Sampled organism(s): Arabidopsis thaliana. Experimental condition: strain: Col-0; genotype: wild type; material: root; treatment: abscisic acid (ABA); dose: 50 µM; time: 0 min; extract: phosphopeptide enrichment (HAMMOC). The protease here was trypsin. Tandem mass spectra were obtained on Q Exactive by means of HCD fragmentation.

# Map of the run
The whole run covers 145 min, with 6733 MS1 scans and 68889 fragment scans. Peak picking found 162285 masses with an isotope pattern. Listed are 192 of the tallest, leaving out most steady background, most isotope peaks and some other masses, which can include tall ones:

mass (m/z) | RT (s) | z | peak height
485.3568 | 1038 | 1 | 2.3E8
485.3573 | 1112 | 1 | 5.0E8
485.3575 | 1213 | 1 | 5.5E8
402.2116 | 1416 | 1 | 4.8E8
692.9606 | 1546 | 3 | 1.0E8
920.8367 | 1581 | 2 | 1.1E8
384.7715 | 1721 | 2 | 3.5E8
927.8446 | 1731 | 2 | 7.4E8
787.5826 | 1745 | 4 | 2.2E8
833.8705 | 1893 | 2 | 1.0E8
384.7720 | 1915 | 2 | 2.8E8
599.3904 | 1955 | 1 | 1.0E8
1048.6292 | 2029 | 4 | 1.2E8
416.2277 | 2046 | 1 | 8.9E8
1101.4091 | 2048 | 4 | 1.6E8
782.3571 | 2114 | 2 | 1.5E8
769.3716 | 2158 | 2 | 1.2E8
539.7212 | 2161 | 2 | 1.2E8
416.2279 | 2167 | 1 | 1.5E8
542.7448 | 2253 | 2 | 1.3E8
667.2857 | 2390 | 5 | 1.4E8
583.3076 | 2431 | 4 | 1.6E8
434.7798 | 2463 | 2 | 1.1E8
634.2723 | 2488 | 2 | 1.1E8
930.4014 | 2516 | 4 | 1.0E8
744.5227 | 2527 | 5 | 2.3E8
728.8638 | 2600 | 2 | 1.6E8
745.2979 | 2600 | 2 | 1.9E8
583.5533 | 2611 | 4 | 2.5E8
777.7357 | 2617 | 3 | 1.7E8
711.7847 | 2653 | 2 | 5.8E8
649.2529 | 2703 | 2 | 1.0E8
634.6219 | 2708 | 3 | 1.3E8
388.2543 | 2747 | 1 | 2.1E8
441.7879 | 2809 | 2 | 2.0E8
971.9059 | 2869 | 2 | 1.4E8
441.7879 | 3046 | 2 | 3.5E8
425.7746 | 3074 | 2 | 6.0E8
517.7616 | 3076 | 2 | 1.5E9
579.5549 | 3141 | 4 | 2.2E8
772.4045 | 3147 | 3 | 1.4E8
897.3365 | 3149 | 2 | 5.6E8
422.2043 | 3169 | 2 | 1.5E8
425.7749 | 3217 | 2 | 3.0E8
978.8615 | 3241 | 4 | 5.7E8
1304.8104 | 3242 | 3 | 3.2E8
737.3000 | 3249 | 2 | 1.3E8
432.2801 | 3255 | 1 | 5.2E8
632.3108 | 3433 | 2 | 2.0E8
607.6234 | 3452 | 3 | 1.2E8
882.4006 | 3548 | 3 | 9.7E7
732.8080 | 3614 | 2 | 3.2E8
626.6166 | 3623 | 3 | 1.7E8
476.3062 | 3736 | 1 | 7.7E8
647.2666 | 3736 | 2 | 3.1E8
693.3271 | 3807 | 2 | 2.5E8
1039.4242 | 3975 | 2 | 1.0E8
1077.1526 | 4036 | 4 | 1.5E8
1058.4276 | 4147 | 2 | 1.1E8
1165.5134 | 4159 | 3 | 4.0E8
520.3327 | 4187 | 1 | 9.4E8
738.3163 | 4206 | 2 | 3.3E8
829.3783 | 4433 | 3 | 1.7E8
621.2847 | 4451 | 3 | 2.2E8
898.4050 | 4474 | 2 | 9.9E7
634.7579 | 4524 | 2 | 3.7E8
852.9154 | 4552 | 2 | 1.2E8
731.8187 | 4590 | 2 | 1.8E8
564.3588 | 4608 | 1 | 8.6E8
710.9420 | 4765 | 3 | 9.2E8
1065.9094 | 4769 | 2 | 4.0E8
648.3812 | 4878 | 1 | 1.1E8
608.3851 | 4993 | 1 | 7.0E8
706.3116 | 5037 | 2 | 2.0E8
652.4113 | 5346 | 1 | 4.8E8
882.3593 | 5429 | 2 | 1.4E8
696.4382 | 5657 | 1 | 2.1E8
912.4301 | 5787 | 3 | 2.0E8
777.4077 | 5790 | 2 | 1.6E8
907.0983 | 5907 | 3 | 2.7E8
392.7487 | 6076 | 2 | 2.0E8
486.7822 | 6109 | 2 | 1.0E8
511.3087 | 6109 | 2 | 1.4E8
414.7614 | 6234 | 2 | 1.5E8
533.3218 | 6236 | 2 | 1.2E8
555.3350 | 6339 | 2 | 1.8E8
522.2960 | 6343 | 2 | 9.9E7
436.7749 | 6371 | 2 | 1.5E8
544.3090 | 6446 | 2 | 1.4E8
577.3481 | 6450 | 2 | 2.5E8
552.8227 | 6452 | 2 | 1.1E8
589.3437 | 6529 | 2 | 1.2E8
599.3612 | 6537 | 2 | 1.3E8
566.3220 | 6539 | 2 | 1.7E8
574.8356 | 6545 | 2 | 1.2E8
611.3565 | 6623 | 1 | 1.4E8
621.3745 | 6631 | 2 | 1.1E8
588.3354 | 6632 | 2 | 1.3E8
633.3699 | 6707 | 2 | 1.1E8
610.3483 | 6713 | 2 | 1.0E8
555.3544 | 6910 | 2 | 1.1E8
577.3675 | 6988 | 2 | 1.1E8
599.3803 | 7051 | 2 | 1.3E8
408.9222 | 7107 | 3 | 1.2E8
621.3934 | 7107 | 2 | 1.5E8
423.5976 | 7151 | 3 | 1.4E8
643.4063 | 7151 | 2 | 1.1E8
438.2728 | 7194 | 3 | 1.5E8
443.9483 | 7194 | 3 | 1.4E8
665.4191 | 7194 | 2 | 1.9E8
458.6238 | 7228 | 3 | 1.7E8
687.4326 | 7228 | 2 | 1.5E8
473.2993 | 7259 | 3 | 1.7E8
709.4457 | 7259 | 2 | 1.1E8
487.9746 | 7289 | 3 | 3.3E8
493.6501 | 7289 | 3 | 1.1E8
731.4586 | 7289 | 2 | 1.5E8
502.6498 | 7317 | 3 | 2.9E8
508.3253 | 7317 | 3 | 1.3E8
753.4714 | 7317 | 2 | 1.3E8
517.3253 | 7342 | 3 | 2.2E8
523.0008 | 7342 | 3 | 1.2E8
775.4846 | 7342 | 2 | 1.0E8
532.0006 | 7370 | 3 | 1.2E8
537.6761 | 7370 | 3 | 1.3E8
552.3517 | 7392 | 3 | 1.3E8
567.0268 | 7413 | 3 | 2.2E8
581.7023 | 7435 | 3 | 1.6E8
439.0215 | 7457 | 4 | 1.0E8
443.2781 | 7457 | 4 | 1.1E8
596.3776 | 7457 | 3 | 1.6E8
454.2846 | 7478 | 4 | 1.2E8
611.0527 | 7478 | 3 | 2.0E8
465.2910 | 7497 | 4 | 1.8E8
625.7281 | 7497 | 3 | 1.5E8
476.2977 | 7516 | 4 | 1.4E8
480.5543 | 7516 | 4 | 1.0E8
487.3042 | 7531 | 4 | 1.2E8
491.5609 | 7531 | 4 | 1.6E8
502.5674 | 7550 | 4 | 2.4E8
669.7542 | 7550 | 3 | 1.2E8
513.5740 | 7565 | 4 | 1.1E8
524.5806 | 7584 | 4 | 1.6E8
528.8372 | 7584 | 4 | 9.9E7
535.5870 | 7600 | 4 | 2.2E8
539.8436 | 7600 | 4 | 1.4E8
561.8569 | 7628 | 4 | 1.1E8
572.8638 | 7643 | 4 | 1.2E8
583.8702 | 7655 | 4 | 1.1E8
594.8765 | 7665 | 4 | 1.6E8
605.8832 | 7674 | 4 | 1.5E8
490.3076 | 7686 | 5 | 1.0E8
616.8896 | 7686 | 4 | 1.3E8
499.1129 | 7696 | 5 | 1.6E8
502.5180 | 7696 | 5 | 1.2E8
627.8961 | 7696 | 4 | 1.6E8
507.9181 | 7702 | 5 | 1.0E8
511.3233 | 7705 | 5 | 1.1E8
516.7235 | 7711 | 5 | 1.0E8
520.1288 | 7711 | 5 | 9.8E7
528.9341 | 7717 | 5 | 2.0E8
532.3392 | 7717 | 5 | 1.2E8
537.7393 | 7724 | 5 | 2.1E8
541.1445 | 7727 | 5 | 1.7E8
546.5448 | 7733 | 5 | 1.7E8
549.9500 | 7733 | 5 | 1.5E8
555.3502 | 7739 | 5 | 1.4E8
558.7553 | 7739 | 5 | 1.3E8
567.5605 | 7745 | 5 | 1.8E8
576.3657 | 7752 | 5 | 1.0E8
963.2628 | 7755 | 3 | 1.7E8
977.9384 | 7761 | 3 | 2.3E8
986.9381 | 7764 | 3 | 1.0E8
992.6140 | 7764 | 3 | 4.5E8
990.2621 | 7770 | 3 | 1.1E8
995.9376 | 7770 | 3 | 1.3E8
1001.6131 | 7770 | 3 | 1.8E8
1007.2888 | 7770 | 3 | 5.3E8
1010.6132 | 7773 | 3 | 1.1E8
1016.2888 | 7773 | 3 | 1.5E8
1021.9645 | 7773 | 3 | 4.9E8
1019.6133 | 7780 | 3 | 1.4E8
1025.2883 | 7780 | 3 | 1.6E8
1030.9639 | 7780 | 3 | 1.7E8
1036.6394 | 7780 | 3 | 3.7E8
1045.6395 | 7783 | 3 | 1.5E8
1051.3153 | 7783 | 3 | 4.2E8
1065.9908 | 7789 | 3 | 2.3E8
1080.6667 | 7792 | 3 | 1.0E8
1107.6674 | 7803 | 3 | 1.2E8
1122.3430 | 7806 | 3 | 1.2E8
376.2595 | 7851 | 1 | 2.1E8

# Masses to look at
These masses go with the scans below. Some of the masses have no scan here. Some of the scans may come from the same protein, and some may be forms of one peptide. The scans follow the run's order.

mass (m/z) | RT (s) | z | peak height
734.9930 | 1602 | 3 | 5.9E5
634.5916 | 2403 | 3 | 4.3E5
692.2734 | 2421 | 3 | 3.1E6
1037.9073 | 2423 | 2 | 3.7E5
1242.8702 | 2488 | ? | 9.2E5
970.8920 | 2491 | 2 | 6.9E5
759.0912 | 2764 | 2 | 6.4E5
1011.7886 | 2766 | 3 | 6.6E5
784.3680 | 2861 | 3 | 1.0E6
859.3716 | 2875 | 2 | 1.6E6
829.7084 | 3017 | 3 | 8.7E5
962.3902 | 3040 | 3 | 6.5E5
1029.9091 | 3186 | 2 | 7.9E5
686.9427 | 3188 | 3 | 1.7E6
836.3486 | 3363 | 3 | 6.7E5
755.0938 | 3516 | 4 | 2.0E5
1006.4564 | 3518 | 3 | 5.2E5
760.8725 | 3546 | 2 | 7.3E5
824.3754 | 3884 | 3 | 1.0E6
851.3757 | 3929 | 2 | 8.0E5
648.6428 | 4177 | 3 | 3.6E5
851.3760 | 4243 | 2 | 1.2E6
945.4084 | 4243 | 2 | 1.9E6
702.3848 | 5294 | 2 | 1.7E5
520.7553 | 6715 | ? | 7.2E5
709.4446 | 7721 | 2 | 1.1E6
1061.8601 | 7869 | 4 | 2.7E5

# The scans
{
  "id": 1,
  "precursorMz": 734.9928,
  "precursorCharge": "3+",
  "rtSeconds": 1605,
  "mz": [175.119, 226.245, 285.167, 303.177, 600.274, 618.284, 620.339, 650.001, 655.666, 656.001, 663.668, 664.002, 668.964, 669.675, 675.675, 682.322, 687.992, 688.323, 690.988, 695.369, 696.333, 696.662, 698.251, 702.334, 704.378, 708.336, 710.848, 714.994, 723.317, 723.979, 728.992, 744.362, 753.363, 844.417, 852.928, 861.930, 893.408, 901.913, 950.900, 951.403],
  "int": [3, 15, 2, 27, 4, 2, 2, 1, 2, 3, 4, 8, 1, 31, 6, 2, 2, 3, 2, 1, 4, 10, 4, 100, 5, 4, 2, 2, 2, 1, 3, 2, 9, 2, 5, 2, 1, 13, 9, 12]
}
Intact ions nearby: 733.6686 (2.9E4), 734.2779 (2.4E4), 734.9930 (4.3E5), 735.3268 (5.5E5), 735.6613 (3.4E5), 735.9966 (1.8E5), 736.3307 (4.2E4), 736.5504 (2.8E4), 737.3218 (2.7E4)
Explained peaks: y1 at 175.119 | y2-H2O at 285.167 | y2 at 303.177 | b6-H3PO4 at 600.274 | b6 at 698.251 | prec-H3PO4(3+) at 702.334 | y12-H3PO4(2+) at 704.378 | prec-H2O(3+) at 728.992 | y12-H2O(2+) at 744.362 | y12(2+) at 753.363 | b16-H3PO4(2+) at 901.913 | b16(2+) at 950.900 | b16(2+)+i at 951.403
Likeliest peptide: ARS[Phospho]STDIREPARPS[Phospho]TDQR
Estimated probability: 20%
Alternative assignments: ARSS[Phospho]TDIREPARPS[Phospho]TDQR, 20%; ARS[Phospho]STDIREPARPST[Phospho]DQR, 5%; ARSS[Phospho]TDIREPARPST[Phospho]DQR, 5%; something unlisted, 50%
The fragments leave the site open.

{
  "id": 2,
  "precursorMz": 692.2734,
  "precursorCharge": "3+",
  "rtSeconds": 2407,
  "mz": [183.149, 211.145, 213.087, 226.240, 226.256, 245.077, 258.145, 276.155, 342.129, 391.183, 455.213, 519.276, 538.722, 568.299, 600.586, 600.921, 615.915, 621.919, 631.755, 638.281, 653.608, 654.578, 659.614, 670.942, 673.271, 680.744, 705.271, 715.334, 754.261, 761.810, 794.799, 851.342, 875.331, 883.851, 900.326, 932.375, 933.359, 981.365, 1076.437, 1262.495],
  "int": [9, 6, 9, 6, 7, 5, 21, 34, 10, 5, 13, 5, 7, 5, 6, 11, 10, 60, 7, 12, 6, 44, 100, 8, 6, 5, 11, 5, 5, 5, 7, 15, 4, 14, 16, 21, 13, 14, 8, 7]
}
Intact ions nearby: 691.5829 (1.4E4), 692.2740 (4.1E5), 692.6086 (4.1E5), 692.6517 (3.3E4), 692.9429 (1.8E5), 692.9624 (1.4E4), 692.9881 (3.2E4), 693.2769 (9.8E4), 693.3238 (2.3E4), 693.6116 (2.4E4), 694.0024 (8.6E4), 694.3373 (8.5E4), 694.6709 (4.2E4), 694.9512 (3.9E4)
Explained peaks: a2 at 183.149 | b2 at 211.145 | int(PD) at 213.087 | int(DE) at 245.077 | y2-H2O at 258.145 | y2 at 276.155 | int(PDE) at 342.129 | y3 at 391.183 | b4 at 455.213 | y4 at 519.276 | y9-H3PO4(2+) at 538.722 | b5 at 568.299 | y11-H3PO4(2+) at 631.755 | y16(3+) at 654.578 | prec-H3PO4(3+) at 659.614 | prec-CH4SO(3+) at 670.942 | y11(2+) at 680.744 | y12-H3PO4(2+) at 705.271 | b6 at 715.334 | y12(2+) at 754.261 | y13-H3PO4(2+) at 761.810 | b15-H3PO4(2+) at 851.342 | y14(2+) at 875.331 | y15-H3PO4(2+) at 883.851 | b15(2+) at 900.326 | y16-H3PO4(2+) at 932.375 | y16(2+) at 981.365 | y9-H3PO4 at 1076.437 | y11-H3PO4 at 1262.495
Likeliest peptide: LPDEIM[Oxidation]GEDS[Phospho]DEEKDEK
Estimated probability: 99%

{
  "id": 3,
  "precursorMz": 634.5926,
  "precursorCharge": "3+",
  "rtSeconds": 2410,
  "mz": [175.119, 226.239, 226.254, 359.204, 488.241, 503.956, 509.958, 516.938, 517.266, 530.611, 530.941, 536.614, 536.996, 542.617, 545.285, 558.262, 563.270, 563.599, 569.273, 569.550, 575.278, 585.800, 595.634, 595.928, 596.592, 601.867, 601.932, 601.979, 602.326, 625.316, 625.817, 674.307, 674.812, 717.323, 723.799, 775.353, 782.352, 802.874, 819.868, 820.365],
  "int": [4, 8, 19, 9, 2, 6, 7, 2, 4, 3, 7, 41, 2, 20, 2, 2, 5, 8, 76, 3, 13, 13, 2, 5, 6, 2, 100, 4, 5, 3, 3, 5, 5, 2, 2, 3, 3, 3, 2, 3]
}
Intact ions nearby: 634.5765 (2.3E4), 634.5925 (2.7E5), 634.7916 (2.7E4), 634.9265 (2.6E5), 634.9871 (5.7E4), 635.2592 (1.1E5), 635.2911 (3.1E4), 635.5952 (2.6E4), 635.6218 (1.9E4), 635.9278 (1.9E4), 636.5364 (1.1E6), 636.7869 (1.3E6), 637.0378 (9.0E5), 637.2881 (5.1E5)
Explained peaks: nothing assigned
Likeliest peptide: no reliable match

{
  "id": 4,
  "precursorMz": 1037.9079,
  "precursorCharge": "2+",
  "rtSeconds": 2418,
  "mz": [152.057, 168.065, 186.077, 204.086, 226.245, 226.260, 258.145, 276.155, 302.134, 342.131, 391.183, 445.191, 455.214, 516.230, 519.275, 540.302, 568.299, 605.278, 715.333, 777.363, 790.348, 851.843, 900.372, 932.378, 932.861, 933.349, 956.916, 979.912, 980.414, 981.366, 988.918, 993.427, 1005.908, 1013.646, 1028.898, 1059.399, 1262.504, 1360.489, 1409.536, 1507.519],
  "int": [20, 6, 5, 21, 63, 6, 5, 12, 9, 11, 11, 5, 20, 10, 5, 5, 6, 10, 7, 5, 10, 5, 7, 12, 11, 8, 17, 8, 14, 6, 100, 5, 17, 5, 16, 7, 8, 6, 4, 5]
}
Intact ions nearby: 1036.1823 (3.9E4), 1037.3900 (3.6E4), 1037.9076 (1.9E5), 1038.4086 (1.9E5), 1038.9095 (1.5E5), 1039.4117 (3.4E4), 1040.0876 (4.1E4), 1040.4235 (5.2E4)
Same neutral mass as scan 2, in a different charge state and at about the same time. Recurring here: scan 2's b4, b5, b6, y2, y3, y4 and y16(2+).
Explained peaks: y2-H2O at 258.145 | y2 at 276.155 | int(PDE) at 342.131 | y3 at 391.183 | b4 at 455.214 | y4 at 519.275 | a5 at 540.302 | b5 at 568.299 | b6 at 715.333 | y6 at 777.363 | y16-H3PO4(2+) at 932.378 | y16(2+) at 981.366 | prec-H3PO4(2+) at 988.918 | prec-CH4SO(2+) at 1005.908 | prec-H2O(2+) at 1028.898 | y8 at 1059.399 | y11-H3PO4 at 1262.504 | y11 at 1360.489 | y12-H3PO4 at 1409.536 | y12 at 1507.519
Likeliest peptide: LPDEIM[Oxidation]GEDS[Phospho]DEEKDEK
Estimated probability: 99%

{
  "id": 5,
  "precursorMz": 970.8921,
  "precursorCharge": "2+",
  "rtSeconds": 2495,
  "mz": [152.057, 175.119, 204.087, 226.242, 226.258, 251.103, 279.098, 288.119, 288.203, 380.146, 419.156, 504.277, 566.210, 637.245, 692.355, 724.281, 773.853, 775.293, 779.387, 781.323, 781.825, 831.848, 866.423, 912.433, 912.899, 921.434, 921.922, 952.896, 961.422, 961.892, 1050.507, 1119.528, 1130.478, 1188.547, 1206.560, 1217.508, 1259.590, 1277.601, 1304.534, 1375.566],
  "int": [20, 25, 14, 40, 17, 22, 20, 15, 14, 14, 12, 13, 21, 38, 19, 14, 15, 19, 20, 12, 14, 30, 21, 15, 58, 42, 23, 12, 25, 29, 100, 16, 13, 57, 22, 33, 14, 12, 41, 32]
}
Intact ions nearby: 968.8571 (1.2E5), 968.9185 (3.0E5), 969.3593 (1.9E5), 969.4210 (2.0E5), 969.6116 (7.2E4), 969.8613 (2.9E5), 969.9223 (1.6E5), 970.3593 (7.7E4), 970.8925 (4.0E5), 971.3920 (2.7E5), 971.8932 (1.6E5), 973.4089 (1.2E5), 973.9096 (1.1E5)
Explained peaks: y1 at 175.119 | a2 at 251.103 | b2 at 279.098 | int(TGE) at 288.119 | y2 at 288.203 | b3 at 380.146 | b4-H2O at 419.156 | y4 at 504.277 | b5 at 566.210 | b6 at 637.245 | y6 at 692.355 | b7 at 724.281 | y7 at 779.387 | y15(2+) at 781.323 | y15(2+)+i at 781.825 | y16(2+) at 831.848 | y8 at 866.423 | prec-H2O(2+) at 961.892 | y10 at 1050.507 | y11-H3PO4 at 1119.528 | y12-H3PO4 at 1206.560 | y11 at 1217.508 | y13-H3PO4 at 1277.601 | y12 at 1304.534 | y13 at 1375.566
Likeliest peptide: DYTGEASS[Phospho]PSSSSTSEIR
Estimated probability: 98%

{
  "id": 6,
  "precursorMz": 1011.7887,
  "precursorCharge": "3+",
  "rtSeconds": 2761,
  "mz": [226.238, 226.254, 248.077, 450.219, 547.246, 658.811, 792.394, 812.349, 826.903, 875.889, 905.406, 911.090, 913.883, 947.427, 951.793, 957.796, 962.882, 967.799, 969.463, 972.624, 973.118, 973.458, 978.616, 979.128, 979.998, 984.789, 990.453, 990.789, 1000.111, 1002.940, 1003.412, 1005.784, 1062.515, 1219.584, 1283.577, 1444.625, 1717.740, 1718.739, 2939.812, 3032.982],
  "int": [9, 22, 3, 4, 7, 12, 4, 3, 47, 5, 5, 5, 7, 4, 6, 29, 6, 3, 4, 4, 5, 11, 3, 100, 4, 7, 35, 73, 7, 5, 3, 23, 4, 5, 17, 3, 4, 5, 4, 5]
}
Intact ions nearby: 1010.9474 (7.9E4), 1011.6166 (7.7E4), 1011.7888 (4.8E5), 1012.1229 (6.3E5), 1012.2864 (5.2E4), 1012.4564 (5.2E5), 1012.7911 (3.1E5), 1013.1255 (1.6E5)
Explained peaks: y4 at 450.219 | b5 at 547.246 | b13(2+) at 658.811 | b16(2+) at 792.394 | y8 at 812.349 | b17-H3PO4(2+) at 826.903 | b17(2+) at 875.889 | prec-H3PO4(3+) at 979.128 | prec-CH4SO(3+) at 990.453 | prec-CH4SO(3+)+i at 990.789 | b20-NH3(2+) at 1002.940 | prec-H2O(3+) at 1005.784 | b22-H3PO4(2+) at 1062.515 | y13-CH4SO at 1219.584 | y13 at 1283.577 | y17 at 1717.740 | y17+i at 1718.739
Likeliest peptide: SSESRPGPSTSSRPGLS[Phospho]PSSSIGSM[Oxidation]ASSEK
Estimated probability: 60%
Alternative assignments: something unlisted, 40%

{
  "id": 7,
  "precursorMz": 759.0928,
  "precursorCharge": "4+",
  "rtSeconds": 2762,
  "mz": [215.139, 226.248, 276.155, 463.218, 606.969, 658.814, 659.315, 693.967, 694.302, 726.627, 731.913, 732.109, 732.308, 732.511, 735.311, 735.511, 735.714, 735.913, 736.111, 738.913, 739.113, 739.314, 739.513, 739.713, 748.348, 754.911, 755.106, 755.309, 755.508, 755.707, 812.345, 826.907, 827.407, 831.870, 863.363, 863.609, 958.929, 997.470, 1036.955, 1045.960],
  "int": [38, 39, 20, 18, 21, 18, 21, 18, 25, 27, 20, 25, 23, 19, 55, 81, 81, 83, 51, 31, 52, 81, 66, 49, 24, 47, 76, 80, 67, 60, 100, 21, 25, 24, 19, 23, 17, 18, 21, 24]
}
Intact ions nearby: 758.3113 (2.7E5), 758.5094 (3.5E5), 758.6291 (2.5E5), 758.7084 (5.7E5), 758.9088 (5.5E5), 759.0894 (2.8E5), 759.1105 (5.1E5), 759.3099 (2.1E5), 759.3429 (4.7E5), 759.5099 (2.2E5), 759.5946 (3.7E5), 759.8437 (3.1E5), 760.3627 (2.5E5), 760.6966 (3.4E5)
Explained peaks: y2 at 276.155 | y9(2+) at 463.218 | b13(2+) at 658.814 | b13(2+)+i at 659.315 | y8-CH4SO at 748.348 | y8 at 812.345 | b17-H3PO4(2+) at 826.907 | b17-H3PO4(2+)+i at 827.407 | b19-H2O(2+) at 958.929 | b21-H2O(2+) at 1045.960
Likeliest peptide: SSESRPGPSTSSRPGLS[Phospho]PSSSIGSM[Oxidation]ASSEK
Estimated probability: 40%
Alternative assignments: something unlisted, 60%

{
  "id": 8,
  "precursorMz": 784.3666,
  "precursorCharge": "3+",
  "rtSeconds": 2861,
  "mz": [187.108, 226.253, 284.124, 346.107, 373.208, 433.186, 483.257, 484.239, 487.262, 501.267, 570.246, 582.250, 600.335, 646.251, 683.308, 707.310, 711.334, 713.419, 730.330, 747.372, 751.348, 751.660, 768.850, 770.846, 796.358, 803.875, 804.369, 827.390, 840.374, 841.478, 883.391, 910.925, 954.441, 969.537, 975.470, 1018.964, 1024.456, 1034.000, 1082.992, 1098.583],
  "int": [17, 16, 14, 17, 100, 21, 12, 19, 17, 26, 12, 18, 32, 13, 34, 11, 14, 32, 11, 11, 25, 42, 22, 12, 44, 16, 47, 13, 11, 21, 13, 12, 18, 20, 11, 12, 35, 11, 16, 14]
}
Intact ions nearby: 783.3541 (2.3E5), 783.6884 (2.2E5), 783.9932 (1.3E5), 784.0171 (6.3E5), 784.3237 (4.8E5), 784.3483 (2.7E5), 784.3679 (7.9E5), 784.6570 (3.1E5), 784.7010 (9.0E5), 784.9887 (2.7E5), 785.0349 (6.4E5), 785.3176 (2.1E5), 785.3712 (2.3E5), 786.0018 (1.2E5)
Explained peaks: b2 at 187.108 | b3-H2O at 284.124 | y3 at 373.208 | y4-H2O at 483.257 | y4-NH3 at 484.239 | y4 at 501.267 | y5 at 600.335 | y6 at 713.419 | b15-H3PO4(2+) at 770.846 | b16-H3PO4(2+) at 827.390 | y7 at 841.478 | y8 at 969.537 | y19-H3PO4(2+) at 1034.000 | y19(2+) at 1082.992 | y9 at 1098.583
Likeliest peptide: SVDGTEKPS[Phospho]NSAEQQLVQPEK
Estimated probability: 40%
Alternative assignments: SVDGTEKPSNS[Phospho]AEQQLVQPEK, 40%; SVDGT[Phospho]EKPSNSAEQQLVQPEK, 10%
The fragments leave the site open.

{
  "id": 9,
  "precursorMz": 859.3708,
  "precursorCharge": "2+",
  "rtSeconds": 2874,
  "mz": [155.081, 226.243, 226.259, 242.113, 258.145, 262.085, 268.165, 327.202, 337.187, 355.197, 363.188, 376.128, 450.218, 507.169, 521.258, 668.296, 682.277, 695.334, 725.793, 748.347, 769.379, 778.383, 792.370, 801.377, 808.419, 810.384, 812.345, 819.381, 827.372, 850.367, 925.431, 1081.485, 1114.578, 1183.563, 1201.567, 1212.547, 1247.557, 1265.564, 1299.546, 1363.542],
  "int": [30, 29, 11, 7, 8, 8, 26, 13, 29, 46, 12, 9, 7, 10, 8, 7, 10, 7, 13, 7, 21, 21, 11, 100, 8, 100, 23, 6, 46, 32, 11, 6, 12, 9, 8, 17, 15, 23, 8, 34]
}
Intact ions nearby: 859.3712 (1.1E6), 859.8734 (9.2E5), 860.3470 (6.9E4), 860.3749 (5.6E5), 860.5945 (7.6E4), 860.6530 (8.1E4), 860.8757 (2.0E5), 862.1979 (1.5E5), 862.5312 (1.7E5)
Explained peaks: b2 at 155.081 | y2-H2O at 258.145 | b3 at 268.165 | a4 at 327.202 | b4-H2O at 337.187 | b4 at 355.197 | y3 at 363.188 | y4 at 450.218 | y5 at 521.258 | y6 at 668.296 | y13(2+) at 682.277 | b8-H3PO4 at 695.334 | y14(2+) at 725.793 | y8-CH4SO at 748.347 | b9-H3PO4 at 808.419 | prec-H3PO4(2+) at 810.384 | y8 at 812.345 | prec-CH4SO(2+) at 827.372 | prec-H2O(2+) at 850.367 | y9 at 925.431 | y11-H3PO4 at 1081.485 | y13-H3PO4 at 1265.564 | y13-CH4SO at 1299.546 | y13 at 1363.542
Likeliest peptide: PGLSPSSS[Phospho]IGSM[Oxidation]ASSEK
Estimated probability: 45%
Alternative assignments: PGLSPSS[Phospho]SIGSM[Oxidation]ASSEK, 45%; PGLSPS[Phospho]SSIGSM[Oxidation]ASSEK, 10%
The fragments leave the site open.

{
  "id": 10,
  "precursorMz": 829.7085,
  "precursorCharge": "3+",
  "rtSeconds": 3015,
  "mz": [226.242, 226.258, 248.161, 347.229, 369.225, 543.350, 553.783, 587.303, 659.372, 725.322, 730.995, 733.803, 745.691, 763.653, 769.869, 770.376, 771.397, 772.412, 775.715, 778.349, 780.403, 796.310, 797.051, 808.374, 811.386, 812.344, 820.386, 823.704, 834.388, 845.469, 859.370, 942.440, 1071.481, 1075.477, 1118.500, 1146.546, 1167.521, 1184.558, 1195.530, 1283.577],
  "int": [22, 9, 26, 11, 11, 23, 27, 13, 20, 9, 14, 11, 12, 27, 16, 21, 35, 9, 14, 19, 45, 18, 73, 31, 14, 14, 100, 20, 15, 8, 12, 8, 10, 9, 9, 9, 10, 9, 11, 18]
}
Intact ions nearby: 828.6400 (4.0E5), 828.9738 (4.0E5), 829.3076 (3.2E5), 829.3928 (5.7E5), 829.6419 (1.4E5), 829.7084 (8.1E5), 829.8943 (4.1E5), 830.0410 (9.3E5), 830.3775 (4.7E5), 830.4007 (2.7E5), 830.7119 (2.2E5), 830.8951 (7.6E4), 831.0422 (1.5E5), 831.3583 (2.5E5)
Explained peaks: b12-H3PO4(2+) at 553.783 | b8 at 770.376 | y23(3+) at 778.349 | prec-H3PO4(3+) at 797.051 | prec-CH4SO(3+) at 808.374 | y8 at 812.344 | prec-H2O(3+) at 823.704 | y17(2+) at 859.370 | y22(2+) at 1118.500 | y24-H3PO4(2+) at 1146.546 | y24(2+) at 1195.530 | y13 at 1283.577
Likeliest peptide: PGPSTSSRPGLS[Phospho]PSSSIGSM[Oxidation]ASSEK
Estimated probability: 60%
Alternative assignments: something unlisted, 40%

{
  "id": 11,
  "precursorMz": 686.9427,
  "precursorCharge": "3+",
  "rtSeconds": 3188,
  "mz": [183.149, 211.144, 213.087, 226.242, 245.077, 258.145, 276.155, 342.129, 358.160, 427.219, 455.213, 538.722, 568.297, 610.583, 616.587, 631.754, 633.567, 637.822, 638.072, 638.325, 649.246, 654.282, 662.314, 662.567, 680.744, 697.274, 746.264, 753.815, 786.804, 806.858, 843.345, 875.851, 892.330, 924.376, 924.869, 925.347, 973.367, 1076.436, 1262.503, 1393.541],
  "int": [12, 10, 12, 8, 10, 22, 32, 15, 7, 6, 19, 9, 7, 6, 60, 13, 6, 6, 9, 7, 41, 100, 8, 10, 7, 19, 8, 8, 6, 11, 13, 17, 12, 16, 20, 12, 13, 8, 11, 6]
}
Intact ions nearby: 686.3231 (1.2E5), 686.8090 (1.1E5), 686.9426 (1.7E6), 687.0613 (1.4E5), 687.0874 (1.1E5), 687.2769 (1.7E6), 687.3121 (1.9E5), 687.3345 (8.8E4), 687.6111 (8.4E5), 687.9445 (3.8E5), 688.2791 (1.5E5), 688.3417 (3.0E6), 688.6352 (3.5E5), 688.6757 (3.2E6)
Against scan 2, this peptide measures about 15.99 Da lighter. Recurring here: that scan's b2, b4, b5, y2 and y11(2+). Shifted by that mass, divided by the ion's charge: that scan's b15(2+) to 892.330, y12(2+) to 746.264, y16(2+) to 973.367, y16(3+) to 649.246.
Explained peaks: a2 at 183.149 | b2 at 211.144 | int(PD) at 213.087 | int(DE) at 245.077 | y2-H2O at 258.145 | y2 at 276.155 | int(PDE) at 342.129 | int(DEI) at 358.160 | a4 at 427.219 | b4 at 455.213 | y9-H3PO4(2+) at 538.722 | b5 at 568.297 | y11-H3PO4(2+) at 631.754 | y16(3+) at 649.246 | prec-H3PO4(3+) at 654.282 | y11(2+) at 680.744 | y12-H3PO4(2+) at 697.274 | y12(2+) at 746.264 | y13-H3PO4(2+) at 753.815 | b15-H3PO4(2+) at 843.345 | y15-H3PO4(2+) at 875.851 | b15(2+) at 892.330 | y16-H3PO4(2+) at 924.376 | y16(2+) at 973.367 | y9-H3PO4 at 1076.436 | y11-H3PO4 at 1262.503 | y12-H3PO4 at 1393.541
Likeliest peptide: LPDEIMGEDS[Phospho]DEEKDEK
Estimated probability: 90%

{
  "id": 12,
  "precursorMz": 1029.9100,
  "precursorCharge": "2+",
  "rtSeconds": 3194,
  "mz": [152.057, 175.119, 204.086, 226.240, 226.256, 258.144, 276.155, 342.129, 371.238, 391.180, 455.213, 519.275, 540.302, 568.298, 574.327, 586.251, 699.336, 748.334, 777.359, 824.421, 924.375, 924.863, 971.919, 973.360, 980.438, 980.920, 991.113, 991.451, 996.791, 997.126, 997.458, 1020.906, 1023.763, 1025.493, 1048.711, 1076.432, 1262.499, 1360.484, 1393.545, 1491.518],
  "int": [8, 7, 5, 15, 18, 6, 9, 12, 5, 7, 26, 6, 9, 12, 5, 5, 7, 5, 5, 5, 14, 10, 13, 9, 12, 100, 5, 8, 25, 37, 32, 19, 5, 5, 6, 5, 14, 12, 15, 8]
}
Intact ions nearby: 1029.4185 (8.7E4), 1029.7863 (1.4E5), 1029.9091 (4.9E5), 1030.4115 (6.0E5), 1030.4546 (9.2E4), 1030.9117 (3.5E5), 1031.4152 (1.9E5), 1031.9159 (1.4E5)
Same neutral mass as scan 11, in a different charge state and at about the same time. The peaks in common include that scan's b4, b5, y2 and y16(2+).
Explained peaks: y2-H2O at 258.144 | y2 at 276.155 | int(PDE) at 342.129 | y3 at 391.180 | b4 at 455.213 | y4 at 519.275 | a5 at 540.302 | b5 at 568.298 | int(PDEIM) at 586.251 | b6 at 699.336 | y6 at 777.359 | y16-H3PO4(2+) at 924.375 | y16(2+) at 973.360 | prec-H3PO4(2+) at 980.920 | prec-H2O(2+) at 1020.906 | y9-H3PO4 at 1076.432 | y11-H3PO4 at 1262.499 | y11 at 1360.484 | y12-H3PO4 at 1393.545 | y12 at 1491.518
Likeliest peptide: LPDEIMGEDS[Phospho]DEEKDEK
Estimated probability: 99%

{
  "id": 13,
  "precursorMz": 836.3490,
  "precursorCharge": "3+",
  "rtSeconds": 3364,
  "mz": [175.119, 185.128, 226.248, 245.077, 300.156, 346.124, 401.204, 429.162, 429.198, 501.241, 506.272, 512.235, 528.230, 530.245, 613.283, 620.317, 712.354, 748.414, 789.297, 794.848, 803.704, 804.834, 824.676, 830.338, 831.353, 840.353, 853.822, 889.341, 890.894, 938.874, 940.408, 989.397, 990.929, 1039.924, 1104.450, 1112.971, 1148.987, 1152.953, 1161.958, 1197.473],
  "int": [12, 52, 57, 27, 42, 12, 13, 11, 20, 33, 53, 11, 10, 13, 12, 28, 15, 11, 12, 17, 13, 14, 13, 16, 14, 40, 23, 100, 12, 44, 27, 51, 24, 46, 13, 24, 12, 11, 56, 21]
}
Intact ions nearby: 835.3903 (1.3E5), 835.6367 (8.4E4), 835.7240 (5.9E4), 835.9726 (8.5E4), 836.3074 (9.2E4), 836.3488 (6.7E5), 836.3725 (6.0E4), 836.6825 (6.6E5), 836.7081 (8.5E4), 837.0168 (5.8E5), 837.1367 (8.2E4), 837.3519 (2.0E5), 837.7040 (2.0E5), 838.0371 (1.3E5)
Explained peaks: y1 at 175.119 | b2 at 185.128 | int(DE) at 245.077 | b3 at 300.156 | int(DET) at 346.124 | a4 at 401.204 | b4 at 429.198 | y4 at 506.272 | b5-H2O at 512.235 | b5 at 530.245 | b6-H2O at 613.283 | y5 at 620.317 | b7-H2O at 712.354 | y6 at 748.414 | y12(2+) at 789.297 | y13-H3PO4(2+) at 804.834 | prec-H2O(3+) at 830.338 | y14-H3PO4(2+) at 840.353 | y13(2+) at 853.822 | y14(2+) at 889.341 | y15(2+) at 938.874 | y16-H3PO4(2+) at 940.408 | y16(2+) at 989.397 | y17-H3PO4(2+) at 990.929 | y17(2+) at 1039.924 | y18(2+) at 1104.450 | y19-H3PO4(2+) at 1112.971 | y19-H2O(2+) at 1152.953 | y19(2+) at 1161.958 | y20(2+) at 1197.473
Likeliest peptide: LADETTVAEDC[Carbamidomethyl]S[Phospho]EEEKNPSFR
Estimated probability: 99%

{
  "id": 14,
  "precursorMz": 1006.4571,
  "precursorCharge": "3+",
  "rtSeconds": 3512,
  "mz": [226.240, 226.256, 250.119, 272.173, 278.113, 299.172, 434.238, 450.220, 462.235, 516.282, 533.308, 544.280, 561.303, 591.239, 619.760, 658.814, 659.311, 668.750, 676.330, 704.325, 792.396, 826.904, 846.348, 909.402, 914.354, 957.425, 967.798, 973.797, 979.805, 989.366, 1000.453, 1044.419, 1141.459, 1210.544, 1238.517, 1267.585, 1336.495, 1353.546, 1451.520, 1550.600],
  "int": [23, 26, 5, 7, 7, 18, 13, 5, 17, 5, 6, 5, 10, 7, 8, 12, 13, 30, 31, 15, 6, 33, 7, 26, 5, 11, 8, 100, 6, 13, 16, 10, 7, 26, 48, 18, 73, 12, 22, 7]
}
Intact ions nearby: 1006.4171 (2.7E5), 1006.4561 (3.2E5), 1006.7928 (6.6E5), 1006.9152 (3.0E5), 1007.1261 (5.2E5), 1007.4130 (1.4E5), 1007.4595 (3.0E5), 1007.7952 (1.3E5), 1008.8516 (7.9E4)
Explained peaks: y4 at 450.220 | b13(2+) at 658.814 | b13(2+)+i at 659.311 | b16(2+) at 792.396 | b17-H3PO4(2+) at 826.904 | prec-H3PO4(3+) at 973.797 | prec-H2O(3+) at 1000.453 | y13 at 1267.585
Likeliest peptide: SSESRPGPSTSSRPGLS[Phospho]PSSSIGSMASSEK
Estimated probability: 60%
Alternative assignments: something unlisted, 40%

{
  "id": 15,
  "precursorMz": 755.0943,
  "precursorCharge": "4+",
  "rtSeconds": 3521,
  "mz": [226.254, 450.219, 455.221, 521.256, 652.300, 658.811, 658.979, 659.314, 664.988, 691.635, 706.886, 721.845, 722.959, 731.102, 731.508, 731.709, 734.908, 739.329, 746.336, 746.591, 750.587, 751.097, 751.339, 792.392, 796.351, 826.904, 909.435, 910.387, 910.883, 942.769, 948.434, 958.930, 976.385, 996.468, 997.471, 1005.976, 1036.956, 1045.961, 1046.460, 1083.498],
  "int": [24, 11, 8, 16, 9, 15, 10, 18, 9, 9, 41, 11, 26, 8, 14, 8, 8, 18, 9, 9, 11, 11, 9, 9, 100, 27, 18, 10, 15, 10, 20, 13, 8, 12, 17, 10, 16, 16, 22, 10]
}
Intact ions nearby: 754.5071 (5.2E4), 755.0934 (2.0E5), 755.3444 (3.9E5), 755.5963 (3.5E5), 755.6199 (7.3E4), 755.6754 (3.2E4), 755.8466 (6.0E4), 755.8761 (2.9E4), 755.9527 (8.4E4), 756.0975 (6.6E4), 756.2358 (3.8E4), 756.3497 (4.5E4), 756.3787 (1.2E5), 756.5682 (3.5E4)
Explained peaks: y4 at 450.219 | y9(2+) at 455.221 | y5 at 521.256 | y6 at 652.300 | b13(2+) at 658.811 | b13(2+)+i at 659.314 | y7 at 739.329 | prec-H2O(4+) at 750.587 | b16(2+) at 792.392 | y8 at 796.351 | b17-H3PO4(2+) at 826.904 | y9 at 909.435 | y28(3+) at 948.434 | b19-H2O(2+) at 958.930 | y10 at 996.468 | b21-H3PO4(2+) at 1005.976 | b21-H2O(2+) at 1045.961 | b21-NH3(2+) at 1046.460 | y11 at 1083.498
Likeliest peptide: SSESRPGPSTSSRPGLS[Phospho]PSSSIGSMASSEK
Estimated probability: 85%
Alternative assignments: something unlisted, 15%

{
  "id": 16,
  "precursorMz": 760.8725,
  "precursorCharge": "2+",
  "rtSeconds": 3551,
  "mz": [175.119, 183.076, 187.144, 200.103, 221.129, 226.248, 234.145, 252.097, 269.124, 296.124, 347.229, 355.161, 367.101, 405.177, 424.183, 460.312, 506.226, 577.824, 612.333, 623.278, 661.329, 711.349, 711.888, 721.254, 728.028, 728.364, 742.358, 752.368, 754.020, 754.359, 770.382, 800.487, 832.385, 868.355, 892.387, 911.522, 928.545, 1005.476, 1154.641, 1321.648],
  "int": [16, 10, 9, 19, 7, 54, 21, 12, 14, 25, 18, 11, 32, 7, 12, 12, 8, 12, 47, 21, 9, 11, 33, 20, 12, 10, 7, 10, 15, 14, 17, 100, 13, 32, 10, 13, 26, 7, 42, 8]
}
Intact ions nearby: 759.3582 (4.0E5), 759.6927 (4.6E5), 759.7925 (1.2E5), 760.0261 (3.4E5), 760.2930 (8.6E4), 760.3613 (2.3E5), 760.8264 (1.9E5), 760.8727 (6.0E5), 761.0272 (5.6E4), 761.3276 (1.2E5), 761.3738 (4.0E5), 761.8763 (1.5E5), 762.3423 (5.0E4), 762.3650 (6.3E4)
Explained peaks: b2-NH3 at 183.076 | b2 at 200.103 | y2 at 234.145 | b3-H3PO4 at 269.124 | y3 at 347.229 | int(PEQ) at 355.161 | b3 at 367.101 | y4 at 460.312 | y11(2+) at 577.824 | y12-H3PO4(2+) at 612.333 | b6-H3PO4 at 623.278 | y12(2+) at 661.329 | prec-H3PO4(2+) at 711.888 | b6 at 721.254 | y8 at 800.487 | y9-NH3 at 911.522 | y9 at 928.545 | y11 at 1154.641 | y12 at 1321.648
Likeliest peptide: AQS[Phospho]PEQPGSVILSK
Estimated probability: 99%

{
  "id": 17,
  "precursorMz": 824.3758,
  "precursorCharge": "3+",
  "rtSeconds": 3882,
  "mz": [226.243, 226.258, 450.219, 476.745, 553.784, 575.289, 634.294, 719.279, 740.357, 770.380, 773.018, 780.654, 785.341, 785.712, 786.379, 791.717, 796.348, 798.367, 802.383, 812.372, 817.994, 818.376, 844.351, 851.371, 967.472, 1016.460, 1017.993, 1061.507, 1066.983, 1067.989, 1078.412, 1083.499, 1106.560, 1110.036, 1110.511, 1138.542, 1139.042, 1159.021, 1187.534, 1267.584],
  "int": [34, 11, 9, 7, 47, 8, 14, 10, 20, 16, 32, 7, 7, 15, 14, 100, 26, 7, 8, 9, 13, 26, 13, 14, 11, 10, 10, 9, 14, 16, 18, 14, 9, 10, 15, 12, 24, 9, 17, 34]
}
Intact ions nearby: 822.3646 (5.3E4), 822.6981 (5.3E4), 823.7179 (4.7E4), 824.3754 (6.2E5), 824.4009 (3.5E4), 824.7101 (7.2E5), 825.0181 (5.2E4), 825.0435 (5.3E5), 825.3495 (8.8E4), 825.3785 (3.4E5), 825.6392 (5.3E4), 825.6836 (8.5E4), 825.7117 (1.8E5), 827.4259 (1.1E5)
Compared with scan 15, the neutral mass is about 546.24 Da lighter. Shared peaks include that scan's y4, y8 and y11.
Explained peaks: y4 at 450.219 | b12-H3PO4(2+) at 553.784 | y13(2+) at 634.294 | b8 at 770.380 | y23(3+) at 773.018 | prec-H3PO4(3+) at 791.717 | y8 at 796.348 | y17-H3PO4(2+) at 802.383 | prec-H2O(3+) at 818.376 | y17(2+) at 851.371 | y20-H3PO4(2+) at 967.472 | y20(2+) at 1016.460 | y21-H3PO4(2+) at 1017.993 | y22-H3PO4(2+) at 1061.507 | y21(2+) at 1066.983 | y11 at 1083.499 | b12-H3PO4 at 1106.560 | y23-H3PO4(2+) at 1110.036 | y24-H3PO4(2+) at 1138.542 | y24-H3PO4(2+)+i at 1139.042 | y23(2+) at 1159.021 | y24(2+) at 1187.534 | y13 at 1267.584
Likeliest peptide: PGPSTSSRPGLS[Phospho]PSSSIGSMASSEK
Estimated probability: 90%

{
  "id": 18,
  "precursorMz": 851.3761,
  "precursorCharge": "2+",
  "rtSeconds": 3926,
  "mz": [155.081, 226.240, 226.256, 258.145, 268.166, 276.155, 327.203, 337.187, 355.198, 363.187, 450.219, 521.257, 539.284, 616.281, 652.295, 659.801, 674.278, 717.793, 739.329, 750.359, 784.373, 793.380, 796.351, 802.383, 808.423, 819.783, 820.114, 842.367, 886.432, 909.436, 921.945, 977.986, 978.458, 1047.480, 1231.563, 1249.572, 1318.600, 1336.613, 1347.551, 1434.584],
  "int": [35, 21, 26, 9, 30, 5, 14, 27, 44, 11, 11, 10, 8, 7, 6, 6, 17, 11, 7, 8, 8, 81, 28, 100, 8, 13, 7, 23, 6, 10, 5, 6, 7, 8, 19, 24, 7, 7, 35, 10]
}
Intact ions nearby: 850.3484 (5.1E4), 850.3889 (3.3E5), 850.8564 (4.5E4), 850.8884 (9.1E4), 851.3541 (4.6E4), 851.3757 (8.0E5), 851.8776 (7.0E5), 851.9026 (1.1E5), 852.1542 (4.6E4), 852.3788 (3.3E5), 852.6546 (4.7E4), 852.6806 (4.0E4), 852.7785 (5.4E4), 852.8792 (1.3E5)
Relative to scan 15, this peptide measures about 1315.61 Da lighter. Shared peaks include that scan's y4, y5, y6, y7, y8 and y9.
Explained peaks: b2 at 155.081 | y2-H2O at 258.145 | b3 at 268.166 | y2 at 276.155 | a4 at 327.203 | b4-H2O at 337.187 | b4 at 355.198 | y3 at 363.187 | y4 at 450.219 | y5 at 521.257 | b6 at 539.284 | y6 at 652.295 | y13(2+) at 674.278 | y14(2+) at 717.793 | y7 at 739.329 | y8 at 796.351 | prec-H3PO4(2+) at 802.383 | b9-H3PO4 at 808.423 | prec-H2O(2+) at 842.367 | y9 at 909.436 | y10-H3PO4 at 978.458 | y13-H3PO4 at 1249.572 | y14-H3PO4 at 1336.613 | y13 at 1347.551 | y14 at 1434.584
Likeliest peptide: PGLSPSSS[Phospho]IGSMASSEK
Estimated probability: 80%
Alternative assignments: PGLSPSS[Phospho]SIGSMASSEK, 15%
The fragments leave the site open.

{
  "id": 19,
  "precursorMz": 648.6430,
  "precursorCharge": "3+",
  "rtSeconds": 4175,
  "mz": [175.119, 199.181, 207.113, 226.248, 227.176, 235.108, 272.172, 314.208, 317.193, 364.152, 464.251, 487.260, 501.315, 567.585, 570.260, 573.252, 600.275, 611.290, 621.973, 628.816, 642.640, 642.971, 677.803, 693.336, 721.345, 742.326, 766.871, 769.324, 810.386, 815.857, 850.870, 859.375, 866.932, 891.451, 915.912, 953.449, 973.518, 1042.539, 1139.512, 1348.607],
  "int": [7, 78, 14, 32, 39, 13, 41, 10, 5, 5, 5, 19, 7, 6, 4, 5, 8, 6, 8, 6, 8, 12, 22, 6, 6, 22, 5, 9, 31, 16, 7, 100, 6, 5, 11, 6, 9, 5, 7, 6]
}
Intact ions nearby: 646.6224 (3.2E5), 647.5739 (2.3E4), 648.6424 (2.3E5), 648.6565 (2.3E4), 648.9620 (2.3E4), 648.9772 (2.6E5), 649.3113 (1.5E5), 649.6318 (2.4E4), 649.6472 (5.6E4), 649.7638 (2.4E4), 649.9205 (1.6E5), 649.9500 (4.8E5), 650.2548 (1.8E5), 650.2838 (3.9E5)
Explained peaks: y1 at 175.119 | a2 at 199.181 | int(SF-CO) at 207.113 | b2 at 227.176 | int(SF) at 235.108 | y2 at 272.172 | b3 at 314.208 | int(SFE) at 364.152 | y10(2+) at 570.260 | y15(3+) at 573.252 | y12-H3PO4(2+) at 628.816 | prec-H2O(3+) at 642.640 | prec-NH3(3+) at 642.971 | y12(2+) at 677.803 | y13-H3PO4(2+) at 693.336 | y13(2+) at 742.326 | y14-H3PO4(2+) at 766.871 | y6 at 769.324 | y15-H3PO4(2+) at 810.386 | y14(2+) at 815.857 | y15-NH3(2+) at 850.870 | y15(2+) at 859.375 | y16-H3PO4(2+) at 866.932 | y16(2+) at 915.912 | y8 at 953.449 | y10 at 1139.512
Likeliest peptide: LLSFESQGEALSKDS[Phospho]PR
Estimated probability: 90%
Alternative assignments: LLSFESQGEALS[Phospho]KDSPR, 10%
The fragments leave the site open.

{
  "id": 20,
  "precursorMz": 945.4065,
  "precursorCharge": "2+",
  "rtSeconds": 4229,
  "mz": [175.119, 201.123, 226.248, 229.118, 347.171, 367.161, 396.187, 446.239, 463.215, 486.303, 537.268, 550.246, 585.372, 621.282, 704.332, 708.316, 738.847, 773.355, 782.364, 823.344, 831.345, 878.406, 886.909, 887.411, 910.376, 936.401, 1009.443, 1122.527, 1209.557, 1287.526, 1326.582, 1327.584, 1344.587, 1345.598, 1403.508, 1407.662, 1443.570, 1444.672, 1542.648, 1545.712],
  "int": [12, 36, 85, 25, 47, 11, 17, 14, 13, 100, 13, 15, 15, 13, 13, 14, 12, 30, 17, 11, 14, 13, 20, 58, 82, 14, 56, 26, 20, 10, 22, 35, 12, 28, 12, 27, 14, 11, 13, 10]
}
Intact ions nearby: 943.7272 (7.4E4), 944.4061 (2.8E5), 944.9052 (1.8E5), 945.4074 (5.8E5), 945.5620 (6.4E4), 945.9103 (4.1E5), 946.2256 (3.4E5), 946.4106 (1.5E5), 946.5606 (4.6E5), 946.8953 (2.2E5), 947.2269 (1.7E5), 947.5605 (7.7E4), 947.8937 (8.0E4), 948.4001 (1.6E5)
Explained peaks: a2 at 201.123 | b2 at 229.118 | y4 at 463.215 | y5 at 550.246 | y6 at 621.282 | y14(2+) at 704.332 | y7 at 708.316 | y15-H3PO4(2+) at 738.847 | y16-H3PO4(2+) at 782.364 | y8 at 823.344 | y16(2+) at 831.345 | y9 at 910.376 | prec-H2O(2+) at 936.401 | y10 at 1009.443 | y11 at 1122.527 | y12 at 1209.557 | y14 at 1407.662
Likeliest peptide: DISS[Phospho]PTSLVSDSASSDNK
Estimated probability: 98%

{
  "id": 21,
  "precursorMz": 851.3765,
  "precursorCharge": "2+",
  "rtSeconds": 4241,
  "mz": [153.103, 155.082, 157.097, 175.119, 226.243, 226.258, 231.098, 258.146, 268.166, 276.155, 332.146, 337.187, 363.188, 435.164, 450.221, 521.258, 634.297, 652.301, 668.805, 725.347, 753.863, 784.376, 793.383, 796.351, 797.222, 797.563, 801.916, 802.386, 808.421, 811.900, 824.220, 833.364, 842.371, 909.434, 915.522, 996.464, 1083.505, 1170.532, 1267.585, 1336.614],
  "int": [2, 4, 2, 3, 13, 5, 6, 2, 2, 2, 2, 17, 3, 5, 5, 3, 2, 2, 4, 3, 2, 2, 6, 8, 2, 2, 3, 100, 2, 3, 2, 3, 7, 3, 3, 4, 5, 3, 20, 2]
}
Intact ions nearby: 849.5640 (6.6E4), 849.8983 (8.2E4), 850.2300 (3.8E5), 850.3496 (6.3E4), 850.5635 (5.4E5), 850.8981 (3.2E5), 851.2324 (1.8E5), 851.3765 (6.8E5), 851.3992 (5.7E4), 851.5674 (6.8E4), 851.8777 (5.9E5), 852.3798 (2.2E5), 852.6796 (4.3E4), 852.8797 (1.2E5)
Compared with scan 17, this peptide measures about 769.37 Da lighter. The peaks in common include that scan's y4, y8, y11, y13 and y13(2+).
Explained peaks: b2 at 155.082 | y2-H2O at 258.146 | b3 at 268.166 | y2 at 276.155 | b4-H3PO4 at 337.187 | y3 at 363.188 | b4 at 435.164 | y4 at 450.221 | y5 at 521.258 | y13(2+) at 634.297 | y6 at 652.301 | y14-H3PO4(2+) at 668.805 | y15-H3PO4(2+) at 725.347 | y16-H3PO4(2+) at 753.863 | y8 at 796.351 | prec-H3PO4(2+) at 802.386 | b9-H3PO4 at 808.421 | prec-H2O(2+) at 842.371 | y9 at 909.434 | y10 at 996.464 | y11 at 1083.505 | y12 at 1170.532 | y13 at 1267.585 | y14-H3PO4 at 1336.614
Likeliest peptide: PGLS[Phospho]PSSSIGSMASSEK
Estimated probability: 99%

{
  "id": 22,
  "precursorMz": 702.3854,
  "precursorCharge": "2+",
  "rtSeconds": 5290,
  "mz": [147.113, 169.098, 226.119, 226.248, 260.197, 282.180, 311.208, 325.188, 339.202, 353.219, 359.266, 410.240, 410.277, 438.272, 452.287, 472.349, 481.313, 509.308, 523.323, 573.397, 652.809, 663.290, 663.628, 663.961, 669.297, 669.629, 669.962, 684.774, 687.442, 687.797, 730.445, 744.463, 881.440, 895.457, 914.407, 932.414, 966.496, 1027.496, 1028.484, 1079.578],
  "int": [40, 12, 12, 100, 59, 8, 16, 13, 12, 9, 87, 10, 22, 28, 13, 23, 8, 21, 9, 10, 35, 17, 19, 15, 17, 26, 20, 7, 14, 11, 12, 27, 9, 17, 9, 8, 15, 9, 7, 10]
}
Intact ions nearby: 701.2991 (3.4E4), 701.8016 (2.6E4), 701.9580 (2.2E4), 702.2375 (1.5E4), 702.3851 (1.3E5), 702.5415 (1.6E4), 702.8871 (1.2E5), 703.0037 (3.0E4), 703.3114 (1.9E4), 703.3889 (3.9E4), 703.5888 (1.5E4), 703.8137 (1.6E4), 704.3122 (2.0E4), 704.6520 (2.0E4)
Explained peaks: y1 at 147.113 | int(PA) at 169.098 | int(GPA) at 226.119 | y2 at 260.197 | int(PAL) at 282.180 | b4 at 325.188 | int(GPAL) at 339.202 | int(PALA) at 353.219 | y3 at 359.266 | a5 at 410.277 | b5 at 438.272 | y4 at 472.349 | a6 at 481.313 | b6 at 509.308 | y5 at 573.397 | y6 at 687.442 | y7 at 744.463 | y8 at 895.457 | b10-H2O at 914.407 | b10 at 932.414 | y9 at 966.496 | b11-H2O at 1027.496 | y10 at 1079.578
Likeliest peptide: VGPALAC[Trioxidation]GNTIVLK
Estimated probability: 90%

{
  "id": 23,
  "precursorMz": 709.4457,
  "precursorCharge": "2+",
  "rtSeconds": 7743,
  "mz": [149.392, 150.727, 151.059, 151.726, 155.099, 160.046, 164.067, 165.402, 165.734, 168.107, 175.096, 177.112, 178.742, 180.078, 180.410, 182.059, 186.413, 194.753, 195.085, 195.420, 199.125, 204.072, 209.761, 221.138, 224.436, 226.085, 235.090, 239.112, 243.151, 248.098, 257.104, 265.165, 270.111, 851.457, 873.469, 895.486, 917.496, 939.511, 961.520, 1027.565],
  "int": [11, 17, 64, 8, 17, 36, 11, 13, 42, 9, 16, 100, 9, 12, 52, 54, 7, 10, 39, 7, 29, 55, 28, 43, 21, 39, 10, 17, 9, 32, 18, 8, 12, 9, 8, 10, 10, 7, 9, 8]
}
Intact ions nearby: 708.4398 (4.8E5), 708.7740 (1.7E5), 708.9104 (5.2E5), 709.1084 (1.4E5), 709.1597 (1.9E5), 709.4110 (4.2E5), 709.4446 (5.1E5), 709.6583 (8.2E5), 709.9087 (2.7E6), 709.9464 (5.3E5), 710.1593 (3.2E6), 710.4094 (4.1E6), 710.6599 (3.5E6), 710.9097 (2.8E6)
Explained peaks: nothing assigned
Likeliest peptide: none found

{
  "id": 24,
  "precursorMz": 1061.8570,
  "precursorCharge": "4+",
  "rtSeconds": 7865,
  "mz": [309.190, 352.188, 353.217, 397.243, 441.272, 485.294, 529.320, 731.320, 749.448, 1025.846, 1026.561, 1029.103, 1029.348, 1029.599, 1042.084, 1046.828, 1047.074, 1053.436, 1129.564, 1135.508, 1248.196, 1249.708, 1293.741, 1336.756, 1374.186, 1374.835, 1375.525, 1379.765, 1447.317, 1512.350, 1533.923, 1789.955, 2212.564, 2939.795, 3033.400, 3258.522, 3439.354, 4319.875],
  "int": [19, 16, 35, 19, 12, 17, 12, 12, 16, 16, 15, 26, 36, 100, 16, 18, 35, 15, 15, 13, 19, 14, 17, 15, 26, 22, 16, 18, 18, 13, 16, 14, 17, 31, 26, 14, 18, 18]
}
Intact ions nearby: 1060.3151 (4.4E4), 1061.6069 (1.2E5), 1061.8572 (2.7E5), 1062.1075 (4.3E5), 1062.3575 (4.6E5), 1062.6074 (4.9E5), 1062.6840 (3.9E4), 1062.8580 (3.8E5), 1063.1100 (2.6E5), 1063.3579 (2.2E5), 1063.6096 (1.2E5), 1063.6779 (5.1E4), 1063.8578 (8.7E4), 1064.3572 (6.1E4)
Explained peaks: nothing assigned
Likeliest peptide: unassigned

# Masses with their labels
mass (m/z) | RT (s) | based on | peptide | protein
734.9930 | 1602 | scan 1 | ARS[Phospho]STDIREPARPS[Phospho]TDQR (only a guess) | Alpha/beta-Hydrolases superfamily protein (Q9LI62), if the peptide is right
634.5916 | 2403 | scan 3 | not assigned | -
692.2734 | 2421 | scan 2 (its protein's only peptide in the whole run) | LPDEIM[Oxidation]GEDS[Phospho]DEEKDEK | At5g25050 (rests on one peptide)
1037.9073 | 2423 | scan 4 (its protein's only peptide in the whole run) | LPDEIM[Oxidation]GEDS[Phospho]DEEKDEK | At5g25050 (rests on one peptide)
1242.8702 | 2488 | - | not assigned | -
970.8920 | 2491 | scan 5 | DYTGEASS[Phospho]PSSSSTSEIR | non-specific serine/threonine protein kinase (A0A178VVL1)
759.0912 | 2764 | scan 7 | SSESRPGPSTSSRPGLS[Phospho]PSSSIGSM[Oxidation]ASSEK (only a guess) | CID4, if the peptide is right
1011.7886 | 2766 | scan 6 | SSESRPGPSTSSRPGLS[Phospho]PSSSIGSM[Oxidation]ASSEK (uncertain) | CID4, if the peptide is right
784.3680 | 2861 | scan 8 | SVDGTEKPS[Phospho]NSAEQQLVQPEK (site uncertain) | Alpha/beta-Hydrolases superfamily protein (Q9LI62)
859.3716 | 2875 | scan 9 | PGLSPSSS[Phospho]IGSM[Oxidation]ASSEK (site uncertain) | CID4
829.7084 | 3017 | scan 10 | PGPSTSSRPGLS[Phospho]PSSSIGSM[Oxidation]ASSEK (uncertain) | CID4, if the peptide is right
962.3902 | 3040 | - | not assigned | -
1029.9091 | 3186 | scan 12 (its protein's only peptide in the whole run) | LPDEIMGEDS[Phospho]DEEKDEK | At5g25050 (rests on one peptide)
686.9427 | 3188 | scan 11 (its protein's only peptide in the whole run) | LPDEIMGEDS[Phospho]DEEKDEK | At5g25050 (rests on one peptide)
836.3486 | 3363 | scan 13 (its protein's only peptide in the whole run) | LADETTVAEDC[Carbamidomethyl]S[Phospho]EEEKNPSFR | DHS (rests on one peptide)
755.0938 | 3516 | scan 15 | SSESRPGPSTSSRPGLS[Phospho]PSSSIGSMASSEK | CID4
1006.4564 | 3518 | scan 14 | SSESRPGPSTSSRPGLS[Phospho]PSSSIGSMASSEK (uncertain) | CID4, if the peptide is right
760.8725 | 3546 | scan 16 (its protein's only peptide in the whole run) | AQS[Phospho]PEQPGSVILSK | At3g02320 (rests on one peptide)
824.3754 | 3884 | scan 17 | PGPSTSSRPGLS[Phospho]PSSSIGSMASSEK | CID4
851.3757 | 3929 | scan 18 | PGLSPSSS[Phospho]IGSMASSEK (site uncertain) | CID4
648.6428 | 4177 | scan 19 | LLSFESQGEALSKDS[Phospho]PR (site uncertain) | non-specific serine/threonine protein kinase (A0A178VVL1)
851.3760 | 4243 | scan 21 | PGLS[Phospho]PSSSIGSMASSEK | CID4
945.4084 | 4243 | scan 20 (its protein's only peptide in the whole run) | DISS[Phospho]PTSLVSDSASSDNK | ATG4B (rests on one peptide)
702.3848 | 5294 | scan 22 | VGPALAC[Trioxidation]GNTIVLK | ALDH2B4
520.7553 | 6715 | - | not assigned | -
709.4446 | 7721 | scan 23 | not assigned | -
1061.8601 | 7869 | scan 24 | not assigned | -

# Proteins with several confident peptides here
- Scans 5 and 19: 2 peptides of non-specific serine/threonine protein kinase (At2g31010, A0A178VVL1). These scans cover residues 24-40 and 383-400 of its 775 residues.
- Scans 9, 15, 17, 18 and 21: 3 peptides of Polyadenylate-binding protein-interacting protein 4 (CID4, Q94AM9). These scans cover residues 435-464 of its 595 residues. Scans 6, 7, 10 and 14 may belong here too.